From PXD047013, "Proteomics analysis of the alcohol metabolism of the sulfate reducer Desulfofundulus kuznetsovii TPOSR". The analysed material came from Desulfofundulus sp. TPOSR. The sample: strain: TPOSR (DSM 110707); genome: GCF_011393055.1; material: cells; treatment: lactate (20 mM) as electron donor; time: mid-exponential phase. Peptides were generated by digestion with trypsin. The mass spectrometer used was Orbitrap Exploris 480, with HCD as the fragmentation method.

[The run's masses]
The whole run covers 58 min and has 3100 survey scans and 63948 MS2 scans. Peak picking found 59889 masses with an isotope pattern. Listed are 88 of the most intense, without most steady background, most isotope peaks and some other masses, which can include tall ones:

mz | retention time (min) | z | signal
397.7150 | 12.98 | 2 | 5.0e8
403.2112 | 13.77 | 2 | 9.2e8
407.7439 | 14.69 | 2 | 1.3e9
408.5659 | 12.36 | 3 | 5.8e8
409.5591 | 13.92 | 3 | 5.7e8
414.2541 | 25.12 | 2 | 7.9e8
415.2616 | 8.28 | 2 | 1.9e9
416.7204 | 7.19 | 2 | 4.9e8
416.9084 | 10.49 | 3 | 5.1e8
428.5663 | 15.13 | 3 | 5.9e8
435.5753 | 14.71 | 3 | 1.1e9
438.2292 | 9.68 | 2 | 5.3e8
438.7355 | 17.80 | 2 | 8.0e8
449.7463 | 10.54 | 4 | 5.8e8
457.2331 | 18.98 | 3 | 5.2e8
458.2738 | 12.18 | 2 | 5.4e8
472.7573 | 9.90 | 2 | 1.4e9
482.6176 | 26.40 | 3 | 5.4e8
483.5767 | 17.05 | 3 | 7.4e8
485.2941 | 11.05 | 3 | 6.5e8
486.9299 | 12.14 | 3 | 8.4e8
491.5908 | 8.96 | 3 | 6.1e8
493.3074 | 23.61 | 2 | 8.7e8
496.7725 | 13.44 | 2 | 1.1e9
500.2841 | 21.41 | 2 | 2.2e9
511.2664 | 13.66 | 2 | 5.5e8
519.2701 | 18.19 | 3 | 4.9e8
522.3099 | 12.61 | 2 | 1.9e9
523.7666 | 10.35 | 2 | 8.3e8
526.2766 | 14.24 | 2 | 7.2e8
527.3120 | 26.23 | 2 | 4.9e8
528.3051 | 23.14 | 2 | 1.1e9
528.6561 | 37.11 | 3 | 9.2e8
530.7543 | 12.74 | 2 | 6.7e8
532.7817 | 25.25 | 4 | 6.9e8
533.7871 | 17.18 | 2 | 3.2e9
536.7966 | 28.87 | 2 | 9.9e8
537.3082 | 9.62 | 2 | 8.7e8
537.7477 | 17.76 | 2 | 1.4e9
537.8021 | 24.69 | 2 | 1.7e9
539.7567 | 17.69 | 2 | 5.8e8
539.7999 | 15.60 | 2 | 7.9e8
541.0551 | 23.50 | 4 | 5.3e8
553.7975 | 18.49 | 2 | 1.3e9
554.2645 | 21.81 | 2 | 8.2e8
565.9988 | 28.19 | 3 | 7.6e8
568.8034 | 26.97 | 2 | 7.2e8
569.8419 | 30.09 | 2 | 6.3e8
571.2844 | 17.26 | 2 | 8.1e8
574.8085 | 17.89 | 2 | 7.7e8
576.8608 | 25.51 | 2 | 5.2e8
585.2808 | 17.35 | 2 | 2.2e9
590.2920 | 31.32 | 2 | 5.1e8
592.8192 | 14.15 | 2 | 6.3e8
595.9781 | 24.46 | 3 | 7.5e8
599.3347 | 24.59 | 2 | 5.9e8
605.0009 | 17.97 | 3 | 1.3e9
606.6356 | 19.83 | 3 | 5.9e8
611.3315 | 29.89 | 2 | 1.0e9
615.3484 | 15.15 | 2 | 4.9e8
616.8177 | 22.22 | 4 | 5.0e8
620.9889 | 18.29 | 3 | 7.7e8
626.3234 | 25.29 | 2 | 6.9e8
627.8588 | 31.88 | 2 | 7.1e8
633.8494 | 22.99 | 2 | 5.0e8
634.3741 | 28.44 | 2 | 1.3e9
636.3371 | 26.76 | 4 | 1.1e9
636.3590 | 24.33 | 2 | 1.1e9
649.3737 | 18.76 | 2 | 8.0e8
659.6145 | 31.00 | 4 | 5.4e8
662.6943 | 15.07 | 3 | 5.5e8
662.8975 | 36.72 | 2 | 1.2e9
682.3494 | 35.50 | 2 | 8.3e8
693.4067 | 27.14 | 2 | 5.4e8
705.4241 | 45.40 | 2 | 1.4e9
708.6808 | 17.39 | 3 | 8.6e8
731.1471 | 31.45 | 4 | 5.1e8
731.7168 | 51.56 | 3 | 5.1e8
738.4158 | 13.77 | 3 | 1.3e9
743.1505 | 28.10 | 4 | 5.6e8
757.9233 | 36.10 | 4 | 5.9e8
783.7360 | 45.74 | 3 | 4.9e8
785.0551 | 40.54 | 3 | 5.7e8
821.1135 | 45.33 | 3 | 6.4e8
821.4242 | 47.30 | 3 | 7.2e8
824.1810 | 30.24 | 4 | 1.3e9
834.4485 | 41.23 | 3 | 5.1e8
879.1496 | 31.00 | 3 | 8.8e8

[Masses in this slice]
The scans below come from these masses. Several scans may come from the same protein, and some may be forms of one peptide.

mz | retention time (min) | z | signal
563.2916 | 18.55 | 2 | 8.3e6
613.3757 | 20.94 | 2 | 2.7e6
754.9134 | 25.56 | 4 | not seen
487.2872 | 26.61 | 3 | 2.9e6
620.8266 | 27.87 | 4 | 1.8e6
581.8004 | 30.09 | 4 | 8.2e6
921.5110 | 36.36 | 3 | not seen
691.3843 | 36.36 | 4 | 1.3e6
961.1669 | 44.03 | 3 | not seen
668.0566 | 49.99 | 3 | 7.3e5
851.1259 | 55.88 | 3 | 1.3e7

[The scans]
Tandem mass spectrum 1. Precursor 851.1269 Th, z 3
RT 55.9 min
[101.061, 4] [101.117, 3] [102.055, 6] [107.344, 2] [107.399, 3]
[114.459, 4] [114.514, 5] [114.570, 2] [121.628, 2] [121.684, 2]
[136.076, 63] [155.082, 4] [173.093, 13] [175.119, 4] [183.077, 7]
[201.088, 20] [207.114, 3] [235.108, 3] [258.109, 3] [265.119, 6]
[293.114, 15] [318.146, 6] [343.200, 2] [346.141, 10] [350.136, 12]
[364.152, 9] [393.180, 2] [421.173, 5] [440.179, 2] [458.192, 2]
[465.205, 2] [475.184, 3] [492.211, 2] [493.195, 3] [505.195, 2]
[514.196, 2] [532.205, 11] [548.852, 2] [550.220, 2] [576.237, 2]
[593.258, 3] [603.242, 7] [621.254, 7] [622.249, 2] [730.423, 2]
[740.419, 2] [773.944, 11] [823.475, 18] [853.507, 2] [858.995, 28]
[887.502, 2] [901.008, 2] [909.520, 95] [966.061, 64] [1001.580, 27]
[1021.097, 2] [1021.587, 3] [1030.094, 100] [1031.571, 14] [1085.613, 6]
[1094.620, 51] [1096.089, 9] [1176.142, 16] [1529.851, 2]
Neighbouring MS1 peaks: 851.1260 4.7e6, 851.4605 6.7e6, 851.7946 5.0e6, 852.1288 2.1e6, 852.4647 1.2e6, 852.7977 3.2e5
Assigned peaks:
- 102.06: a1
- 136.08: imm Y
- 173.09: a2
- 175.12: y1
- 183.08: b2-H2O
- 201.09: b2
- 207.11: internal AY-CO
- 235.11: internal AY
- 258.11: internal EGA
- 265.12: internal YE-CO
- 293.11: internal YE
- 343.20: internal GAIT
- 346.14: b3-H2O
- 350.14: internal YEG
- 364.15: b3
- 421.17: internal AYEG
- 475.18: b4-H2O
- 493.20: b4
- 532.21: b5-H2O
- 548.85: y9^2
- 550.22: b5
- 593.26: a6
- 603.24: b6-H2O
- 621.25: b6
- 730.42: y12^2
- 740.42: y6-NH3
- 773.94: y13^2
- 823.48: y14^2
- 853.51: y7-NH3
- 859.00: y15^2
- 901.01: y16-NH3^2
- 909.52: y16^2
- 966.06: y17^2
- 1001.58: y18^2
- 1030.09: y19^2
- 1085.61: y20-H2O^2
- 1094.62: y20^2
- 1176.14: y21^2
- 1529.85: y13-NH3
Call: EAYEGAITAVSYAEILLNQAIRR (prob. 0.99)

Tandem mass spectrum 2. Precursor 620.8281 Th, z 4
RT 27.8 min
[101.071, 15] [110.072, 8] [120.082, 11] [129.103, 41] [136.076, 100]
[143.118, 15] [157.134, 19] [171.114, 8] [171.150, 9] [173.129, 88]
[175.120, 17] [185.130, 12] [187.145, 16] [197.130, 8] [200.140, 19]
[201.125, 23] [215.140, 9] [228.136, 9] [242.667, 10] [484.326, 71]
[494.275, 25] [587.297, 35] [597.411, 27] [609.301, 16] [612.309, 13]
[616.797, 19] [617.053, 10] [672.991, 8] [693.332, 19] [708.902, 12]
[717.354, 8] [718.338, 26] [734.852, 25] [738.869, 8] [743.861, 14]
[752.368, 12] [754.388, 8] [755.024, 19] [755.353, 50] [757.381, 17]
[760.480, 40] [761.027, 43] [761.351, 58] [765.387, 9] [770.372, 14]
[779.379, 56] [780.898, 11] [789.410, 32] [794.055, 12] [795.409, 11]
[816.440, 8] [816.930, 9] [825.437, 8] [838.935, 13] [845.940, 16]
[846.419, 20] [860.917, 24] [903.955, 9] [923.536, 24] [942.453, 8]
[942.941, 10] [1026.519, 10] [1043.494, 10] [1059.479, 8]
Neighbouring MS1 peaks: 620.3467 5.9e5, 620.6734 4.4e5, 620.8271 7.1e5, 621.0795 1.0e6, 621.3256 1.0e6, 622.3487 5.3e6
Assigned peaks:
- 110.07: imm H
- 136.08: imm Y
- 175.12: y1
- 242.67: y4^2
- 484.33: y4
- 587.30: b10^2
- 597.41: y5
- 693.33: b12^2
- 734.85: b13-H2O^2
- 743.86: b13^2
- 757.38: b6
- 760.48: y6
- 770.37: b14-H2O^2
- 779.38: b14^2
- 860.92: b15^2
- 923.54: y7
- 942.45: b16^2
Call: RYGKDHPVGYPDTAYYLPVIR (prob. 0.90)

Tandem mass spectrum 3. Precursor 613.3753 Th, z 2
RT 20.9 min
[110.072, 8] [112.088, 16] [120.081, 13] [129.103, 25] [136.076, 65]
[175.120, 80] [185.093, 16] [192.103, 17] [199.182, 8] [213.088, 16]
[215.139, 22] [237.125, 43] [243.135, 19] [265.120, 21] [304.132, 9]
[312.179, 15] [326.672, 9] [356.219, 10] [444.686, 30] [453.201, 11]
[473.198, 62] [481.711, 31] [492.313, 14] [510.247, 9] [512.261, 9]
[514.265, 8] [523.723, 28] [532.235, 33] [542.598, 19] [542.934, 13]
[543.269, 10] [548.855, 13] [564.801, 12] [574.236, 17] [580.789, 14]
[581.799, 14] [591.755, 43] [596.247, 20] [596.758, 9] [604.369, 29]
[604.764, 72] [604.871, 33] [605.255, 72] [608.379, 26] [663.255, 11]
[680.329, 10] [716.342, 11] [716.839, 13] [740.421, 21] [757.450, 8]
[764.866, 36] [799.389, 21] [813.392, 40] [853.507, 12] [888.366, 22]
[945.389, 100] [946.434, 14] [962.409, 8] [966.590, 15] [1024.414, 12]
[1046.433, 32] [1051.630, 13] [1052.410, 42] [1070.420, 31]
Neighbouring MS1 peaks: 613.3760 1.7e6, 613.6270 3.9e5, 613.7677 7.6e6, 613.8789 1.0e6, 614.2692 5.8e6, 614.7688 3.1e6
Assigned peaks:
- 112.09: imm R-NH3
- 175.12: y1
- 215.14: a2
- 243.14: b2
- 356.22: b3
- 492.31: y8^2
- 548.86: y9^2
- 604.37: parent-H2O^2
- 604.87: parent-H2O^2+i
- 740.42: y6-NH3
- 757.45: y6
- 853.51: y7-NH3
- 966.59: y8-NH3
- 1051.63: b9
Call: EILLNQAIRR (prob. 0.99)

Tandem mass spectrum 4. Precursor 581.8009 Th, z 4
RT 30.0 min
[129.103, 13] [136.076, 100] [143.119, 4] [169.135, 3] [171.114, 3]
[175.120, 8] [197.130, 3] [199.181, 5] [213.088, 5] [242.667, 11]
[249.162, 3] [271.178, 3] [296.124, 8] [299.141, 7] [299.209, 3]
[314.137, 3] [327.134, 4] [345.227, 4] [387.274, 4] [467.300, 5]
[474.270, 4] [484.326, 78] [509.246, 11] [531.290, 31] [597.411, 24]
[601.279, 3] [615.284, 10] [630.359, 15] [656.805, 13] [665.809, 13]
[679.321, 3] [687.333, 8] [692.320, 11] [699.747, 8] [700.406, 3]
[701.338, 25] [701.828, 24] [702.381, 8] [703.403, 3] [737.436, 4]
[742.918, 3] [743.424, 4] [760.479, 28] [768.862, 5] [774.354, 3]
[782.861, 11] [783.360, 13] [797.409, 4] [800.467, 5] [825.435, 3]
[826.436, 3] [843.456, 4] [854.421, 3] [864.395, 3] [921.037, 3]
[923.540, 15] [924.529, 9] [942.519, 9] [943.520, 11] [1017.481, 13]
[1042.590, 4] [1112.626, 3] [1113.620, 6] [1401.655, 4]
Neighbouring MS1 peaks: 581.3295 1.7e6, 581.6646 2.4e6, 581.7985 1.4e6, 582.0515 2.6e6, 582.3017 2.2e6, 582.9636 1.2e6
Against scan 2, this peptide measures about 156.11 Da lighter. The peaks in common include that scan's y1, y4, y4^2, y5, y6 and y7. Moved by the same mass, divided by the ion's charge: that scan's b6 to 601.28 (b5 here), b10^2 to 509.25 (b9^2 here), b12^2 to 615.28 (b11^2 here), b13^2 to 665.81 (b12^2 here), b14^2 to 701.34 (b13^2 here).
Assigned peaks:
- 136.08: imm Y
- 169.14: internal PV-CO
- 175.12: y1
- 197.13: internal PV
- 213.09: internal PD
- 242.67: y4^2
- 271.18: y2-NH3
- 296.12: internal PDT-H2O
- 299.14: internal YY-CO
- 299.21: y5^2
- 314.14: internal PDT
- 327.13: internal YY
- 387.27: y3
- 467.30: y4-NH3
- 484.33: y4
- 509.25: b9^2
- 597.41: y5
- 601.28: b5
- 615.28: b11^2
- 656.81: b12-H2O^2
- 665.81: b12^2
- 692.32: b13-H2O^2
- 701.34: b13^2
- 760.48: y6
- 774.35: b14-NH3^2
- 782.86: b14^2
- 783.36: b14^2+i
- 797.41: b7
- 854.42: b8
- 864.40: b15^2
- 923.54: y7
- 1017.48: b9
- 1401.66: b13
Call: YGKDHPVGYPDTAYYLPVIR (prob. 0.99)

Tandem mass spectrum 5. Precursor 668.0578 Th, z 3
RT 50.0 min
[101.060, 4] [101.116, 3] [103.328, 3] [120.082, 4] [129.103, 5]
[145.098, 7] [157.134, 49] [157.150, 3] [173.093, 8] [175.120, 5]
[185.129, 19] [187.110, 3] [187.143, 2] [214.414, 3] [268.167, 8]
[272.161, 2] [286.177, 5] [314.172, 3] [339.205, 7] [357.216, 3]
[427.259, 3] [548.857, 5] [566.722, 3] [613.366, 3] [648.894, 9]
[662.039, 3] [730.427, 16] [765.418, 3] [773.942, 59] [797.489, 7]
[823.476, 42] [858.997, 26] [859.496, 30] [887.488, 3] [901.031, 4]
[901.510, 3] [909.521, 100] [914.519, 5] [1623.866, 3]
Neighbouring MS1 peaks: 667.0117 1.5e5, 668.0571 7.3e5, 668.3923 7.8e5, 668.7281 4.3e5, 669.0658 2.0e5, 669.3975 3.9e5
Relative to scan 1, this peptide measures about 549.21 Da lighter. Shared peaks include that scan's y1, y9^2, y12^2, y13^2, y14^2, y15^2 and y16^2.
Assigned peaks:
- 145.10: internal TA-CO
- 157.13: a2
- 173.09: internal TA
- 175.12: y1
- 185.13: b2
- 187.11: internal VS
- 268.17: b3-H2O
- 272.16: internal TAV
- 286.18: b3
- 314.17: internal AEI
- 339.21: b4-H2O
- 357.22: b4
- 427.26: y7-NH3^2
- 548.86: y9^2
- 648.89: y11^2
- 730.43: y12^2
- 773.94: y13^2
- 823.48: y14^2
- 859.00: y15^2
- 859.50: y15^2+i
- 909.52: y16^2
- 914.52: b17^2
Call: AITAVSYAEILLNQAIRR (prob. 0.99)

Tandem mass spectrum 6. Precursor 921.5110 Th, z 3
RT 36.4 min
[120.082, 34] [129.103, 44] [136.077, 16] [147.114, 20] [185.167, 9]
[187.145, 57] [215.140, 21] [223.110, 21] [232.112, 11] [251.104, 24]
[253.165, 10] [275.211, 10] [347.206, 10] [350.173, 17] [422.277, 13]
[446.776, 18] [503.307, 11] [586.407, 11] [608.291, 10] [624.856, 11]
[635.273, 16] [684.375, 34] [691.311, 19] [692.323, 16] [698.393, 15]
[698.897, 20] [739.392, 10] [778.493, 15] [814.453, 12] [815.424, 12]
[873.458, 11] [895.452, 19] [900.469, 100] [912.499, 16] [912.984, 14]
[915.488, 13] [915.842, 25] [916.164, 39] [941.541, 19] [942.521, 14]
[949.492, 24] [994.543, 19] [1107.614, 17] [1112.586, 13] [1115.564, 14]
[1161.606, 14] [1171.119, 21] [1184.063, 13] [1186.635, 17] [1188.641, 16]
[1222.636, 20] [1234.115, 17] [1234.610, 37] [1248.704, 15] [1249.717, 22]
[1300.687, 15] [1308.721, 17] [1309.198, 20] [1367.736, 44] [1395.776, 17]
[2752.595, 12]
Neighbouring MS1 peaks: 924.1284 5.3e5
Assigned peaks:
- 120.08: imm F
- 129.10: y1-H2O
- 136.08: imm Y
- 147.11: y1
- 253.17: b2-NH3
- 275.21: y2
- 347.21: y5^2
- 422.28: y3
- 446.78: b8^2
- 503.31: b9^2
- 624.86: b11^2
- 684.38: y11^2
- 698.39: b12^2
- 698.90: b12^2+i
- 778.49: b7
- 895.45: y7
- 915.49: parent-H2O^3
- 915.84: parent-NH3^3
- 994.54: y8
- 1107.61: y9
- 1171.12: b20^2
- 1248.70: b11
- 1249.72: b11+i
- 1308.72: b22^2
- 1367.74: y11
- 1395.78: b12
Call: LRPALNINLENFPYLVSDRDFKK (prob. 0.99)

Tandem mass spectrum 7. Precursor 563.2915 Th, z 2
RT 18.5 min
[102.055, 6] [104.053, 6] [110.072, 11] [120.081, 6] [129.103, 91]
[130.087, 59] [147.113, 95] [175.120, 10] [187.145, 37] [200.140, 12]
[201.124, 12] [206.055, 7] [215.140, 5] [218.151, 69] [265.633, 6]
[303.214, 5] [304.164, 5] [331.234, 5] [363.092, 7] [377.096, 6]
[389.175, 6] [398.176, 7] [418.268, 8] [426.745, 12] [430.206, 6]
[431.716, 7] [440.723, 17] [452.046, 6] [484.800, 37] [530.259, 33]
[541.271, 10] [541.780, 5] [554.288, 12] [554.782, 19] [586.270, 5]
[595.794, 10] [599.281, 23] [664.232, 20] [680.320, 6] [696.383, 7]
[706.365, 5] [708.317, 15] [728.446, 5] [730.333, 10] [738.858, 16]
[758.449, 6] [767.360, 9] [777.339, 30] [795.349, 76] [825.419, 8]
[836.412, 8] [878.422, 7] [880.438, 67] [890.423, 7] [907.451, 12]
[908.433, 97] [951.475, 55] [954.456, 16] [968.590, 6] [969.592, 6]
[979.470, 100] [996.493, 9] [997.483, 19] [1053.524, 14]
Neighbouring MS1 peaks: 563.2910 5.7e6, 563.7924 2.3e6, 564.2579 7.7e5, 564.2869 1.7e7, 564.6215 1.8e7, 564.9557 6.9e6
Assigned peaks:
- 104.05: imm M
- 120.08: imm F
- 129.10: y1-H2O
- 130.09: y1-NH3
- 147.11: y1
- 200.14: y2-H2O
- 201.12: y2-NH3
- 218.15: y2
- 331.23: y3
- 389.18: b7-H2O^2
- 398.18: b7^2
- 418.27: y4
- 426.75: y7^2
- 430.21: b4
- 554.29: parent-H2O^2
- 554.78: parent-NH3^2
- 680.32: a6
- 696.38: y6
- 708.32: b6
- 777.34: b7-H2O
- 795.35: b7
- 880.44: a8
- 890.42: b8-H2O
- 908.43: b8
- 951.48: a9
- 979.47: b9
Call: TGDRFMSLAK (prob. 0.99)

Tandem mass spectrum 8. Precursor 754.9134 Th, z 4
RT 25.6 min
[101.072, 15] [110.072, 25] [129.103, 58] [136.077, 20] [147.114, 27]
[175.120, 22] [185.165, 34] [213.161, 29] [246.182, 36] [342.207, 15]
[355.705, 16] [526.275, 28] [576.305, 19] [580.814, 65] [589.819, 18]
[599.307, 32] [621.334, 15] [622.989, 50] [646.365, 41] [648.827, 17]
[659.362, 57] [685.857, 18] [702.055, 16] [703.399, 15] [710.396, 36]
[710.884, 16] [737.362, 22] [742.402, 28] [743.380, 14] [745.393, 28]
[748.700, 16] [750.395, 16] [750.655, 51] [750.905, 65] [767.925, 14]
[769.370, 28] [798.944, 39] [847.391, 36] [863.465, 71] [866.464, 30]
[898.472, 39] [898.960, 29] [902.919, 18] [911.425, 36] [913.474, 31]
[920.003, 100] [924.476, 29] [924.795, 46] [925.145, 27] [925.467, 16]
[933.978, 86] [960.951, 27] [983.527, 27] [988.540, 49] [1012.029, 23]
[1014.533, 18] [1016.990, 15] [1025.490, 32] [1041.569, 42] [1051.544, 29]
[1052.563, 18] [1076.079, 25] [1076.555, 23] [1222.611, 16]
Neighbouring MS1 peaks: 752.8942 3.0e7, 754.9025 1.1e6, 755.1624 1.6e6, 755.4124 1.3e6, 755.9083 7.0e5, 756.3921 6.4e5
Assigned peaks:
- 101.07: a1
- 110.07: imm H
- 175.12: y1
- 580.81: b10-H2O^2
- 589.82: b10^2
- 621.33: y11^2
- 646.37: b11^2
- 659.36: y17^3
- 685.86: y12^2
- 702.06: y18^3
- 710.88: b12^2
- 742.40: y13^2
- 750.40: parent-H2O^4
- 750.66: parent-NH3^4
- 750.91: parent-NH3^4+i
- 798.94: y14^2
- 863.47: y15^2
- 913.47: b8
- 920.00: y16^2
- 924.48: b24^3
- 988.54: y17^2
- 1041.57: b9
- 1052.56: y18^2
Call: QVGE[Methyl]E[Methyl]TIQKHLELIENPAVREETVAR (prob. 0.15) / QVGE[Methyl]ETIQK[Methyl]HLELIENPAVREETVAR (prob. 0.10) / QVGEE[Methyl]TIQK[Methyl]HLELIENPAVREETVAR (prob. 0.10) / none of these (prob. 0.65)
The site of the modification is ambiguous.

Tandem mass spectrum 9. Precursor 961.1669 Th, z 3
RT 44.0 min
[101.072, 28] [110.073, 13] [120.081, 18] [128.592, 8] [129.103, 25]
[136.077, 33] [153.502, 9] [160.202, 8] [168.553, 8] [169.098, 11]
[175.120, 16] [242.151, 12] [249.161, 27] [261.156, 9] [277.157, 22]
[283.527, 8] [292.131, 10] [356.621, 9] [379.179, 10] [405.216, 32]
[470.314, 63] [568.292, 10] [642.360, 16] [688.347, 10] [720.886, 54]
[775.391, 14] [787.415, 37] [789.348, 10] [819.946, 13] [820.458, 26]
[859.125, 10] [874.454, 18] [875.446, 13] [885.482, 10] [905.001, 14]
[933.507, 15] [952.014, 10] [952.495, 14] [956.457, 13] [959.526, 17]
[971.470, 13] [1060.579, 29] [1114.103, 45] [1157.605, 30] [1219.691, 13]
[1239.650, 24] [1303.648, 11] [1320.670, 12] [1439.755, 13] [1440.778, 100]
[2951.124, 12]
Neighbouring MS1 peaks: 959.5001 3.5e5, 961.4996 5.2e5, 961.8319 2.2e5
Assigned peaks:
- 101.07: imm Q
- 110.07: imm H
- 120.08: imm F
- 136.08: imm Y
- 175.12: y1
- 242.15: internal LQ
- 249.16: a2
- 277.16: b2
- 292.13: internal QY
- 405.22: b3
- 470.31: y4
- 642.36: y6
- 688.35: internal PENPLH
- 720.89: y13^2
- 885.48: y8-NH3
- 959.53: y9
- 1060.58: y10
- 1114.10: y20^2
- 1157.61: y21^2
- 1440.78: y13
Call: YLQYSPENPLHVPPWTGFIGDPVVR (prob. 0.90)

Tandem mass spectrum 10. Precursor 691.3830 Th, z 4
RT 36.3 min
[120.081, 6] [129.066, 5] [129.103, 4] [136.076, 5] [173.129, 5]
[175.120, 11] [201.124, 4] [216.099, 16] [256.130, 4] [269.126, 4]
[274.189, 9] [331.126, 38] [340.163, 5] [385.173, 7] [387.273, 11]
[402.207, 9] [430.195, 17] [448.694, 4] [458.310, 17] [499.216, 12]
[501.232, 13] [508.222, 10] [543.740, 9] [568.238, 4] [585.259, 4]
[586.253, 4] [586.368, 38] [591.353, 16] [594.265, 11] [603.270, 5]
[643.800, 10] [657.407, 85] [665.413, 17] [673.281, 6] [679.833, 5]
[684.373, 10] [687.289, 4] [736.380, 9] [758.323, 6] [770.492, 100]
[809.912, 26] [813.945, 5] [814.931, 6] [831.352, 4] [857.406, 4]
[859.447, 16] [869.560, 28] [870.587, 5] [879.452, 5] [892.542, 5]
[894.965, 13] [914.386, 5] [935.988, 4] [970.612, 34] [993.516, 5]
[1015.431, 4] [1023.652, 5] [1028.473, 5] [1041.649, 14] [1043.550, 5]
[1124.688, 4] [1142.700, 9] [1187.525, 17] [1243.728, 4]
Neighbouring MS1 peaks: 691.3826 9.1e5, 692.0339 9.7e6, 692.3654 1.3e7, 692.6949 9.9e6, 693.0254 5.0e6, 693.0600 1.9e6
Assigned peaks:
- 120.08: imm F
- 129.10: y1-H2O
- 136.08: imm Y
- 175.12: b3-H2O^2
- 665.41: b6
- 684.37: y11^2
- 814.93: y13^2
- 879.45: y14^2
- 892.54: b8
- 935.99: y15^2
Call: LRPALNINLENFPYLVSDRDFKK (prob. 0.60) / none of these (prob. 0.40)
Looks chimeric with: TNDVAGDGTTTATVLAQAIVR (3+, m/z 692.03): b2 216.10, y2 274.19, b3 331.13, y3 387.27, b4 430.20, y4 458.31, b5 501.23, y5 586.37, y6 657.41, b7 673.28, y7 770.49, b9 831.35, y8 869.56, y9 970.61, y10 1041.65, y11 1142.70

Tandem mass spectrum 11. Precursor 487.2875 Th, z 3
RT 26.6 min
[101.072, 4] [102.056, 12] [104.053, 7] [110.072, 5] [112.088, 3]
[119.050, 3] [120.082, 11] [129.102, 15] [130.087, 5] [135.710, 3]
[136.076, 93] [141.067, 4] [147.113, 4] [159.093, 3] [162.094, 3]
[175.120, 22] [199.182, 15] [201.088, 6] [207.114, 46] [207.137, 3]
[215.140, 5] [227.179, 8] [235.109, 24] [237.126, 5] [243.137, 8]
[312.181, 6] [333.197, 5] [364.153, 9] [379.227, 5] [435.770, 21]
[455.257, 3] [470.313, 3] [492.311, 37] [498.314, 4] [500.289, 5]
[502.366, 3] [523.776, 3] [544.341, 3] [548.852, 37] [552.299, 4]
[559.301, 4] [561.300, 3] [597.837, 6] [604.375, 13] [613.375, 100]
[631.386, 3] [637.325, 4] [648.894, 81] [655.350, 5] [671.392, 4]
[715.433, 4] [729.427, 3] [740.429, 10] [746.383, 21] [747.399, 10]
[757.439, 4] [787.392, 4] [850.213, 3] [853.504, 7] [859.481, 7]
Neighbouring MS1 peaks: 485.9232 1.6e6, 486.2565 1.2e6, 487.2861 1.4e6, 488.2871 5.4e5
Against scan 3, the neutral mass is about 234.10 Da heavier. The peaks in common include scan 3's y1, y6, y8^2 and y9^2.
Assigned peaks:
- 101.07: imm Q
- 102.06: imm E
- 112.09: imm R-NH3
- 136.08: imm Y
- 175.12: y1
- 199.18: internal IL-CO
- 201.09: internal AE
- 207.11: a2
- 215.14: internal EI-CO
- 227.18: internal IL
- 235.11: b2
- 243.14: internal EI
- 364.15: b3
- 379.23: y6^2
- 435.77: y7^2
- 492.31: y8^2
- 498.31: y4-NH3
- 548.85: y9^2
- 604.38: y10-H2O^2
- 613.38: y10^2
- 648.89: y11^2
- 757.44: y6
- 853.50: y7-NH3
Call: YAEILLNQAIRR (prob. 0.99)

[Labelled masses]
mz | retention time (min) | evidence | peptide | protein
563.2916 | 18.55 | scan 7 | TGDRFMSLAK | Iron-only hydrogenase maturation protein HydG (A0A1M6ENG3)
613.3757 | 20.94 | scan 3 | EILLNQAIRR | CO-methylating acetyl-CoA synthase (A0A1M6DN89)
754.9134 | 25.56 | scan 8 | QVGE[Methyl]E[Methyl]TIQKHLELIENPAVREETVAR (only a guess) | Iron-only hydrogenase maturation protein HydG (A0A1M6ENG3), if the peptide is right
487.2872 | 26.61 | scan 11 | YAEILLNQAIRR | CO-methylating acetyl-CoA synthase (A0A1M6DN89)
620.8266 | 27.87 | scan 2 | RYGKDHPVGYPDTAYYLPVIR | CO-methylating acetyl-CoA synthase (A0A1M6DN89)
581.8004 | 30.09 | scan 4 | YGKDHPVGYPDTAYYLPVIR | CO-methylating acetyl-CoA synthase (A0A1M6DN89)
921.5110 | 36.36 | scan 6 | LRPALNINLENFPYLVSDRDFKK | Iron-only hydrogenase maturation protein HydG (A0A1M6ENG3)
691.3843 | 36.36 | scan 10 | LRPALNINLENFPYLVSDRDFKK (uncertain) | Iron-only hydrogenase maturation protein HydG (A0A1M6ENG3), if the peptide is right
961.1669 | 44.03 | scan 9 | YLQYSPENPLHVPPWTGFIGDPVVR | CO-methylating acetyl-CoA synthase (A0A1M6DN89)
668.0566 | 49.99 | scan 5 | AITAVSYAEILLNQAIRR | CO-methylating acetyl-CoA synthase (A0A1M6DN89)
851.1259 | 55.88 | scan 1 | EAYEGAITAVSYAEILLNQAIRR | CO-methylating acetyl-CoA synthase (A0A1M6DN89)

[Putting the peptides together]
- Scans 1, 2, 3, 4, 5, 9 and 11: 7 peptides of CO-methylating acetyl-CoA synthase (SAMN02745219_00980, A0A1M6DN89, Desulfofundulus thermosubterraneus). These scans cover residues 27-69 and 121-145 of its 732 residues.
- Scans 6 and 7: 2 peptides of Iron-only hydrogenase maturation protein HydG (SAMN02745219_01259, A0A1M6ENG3, Desulfofundulus thermosubterraneus). These scans cover residues 273-295 and 393-402 of its 470 residues. Scans 8 and 10 may belong here too.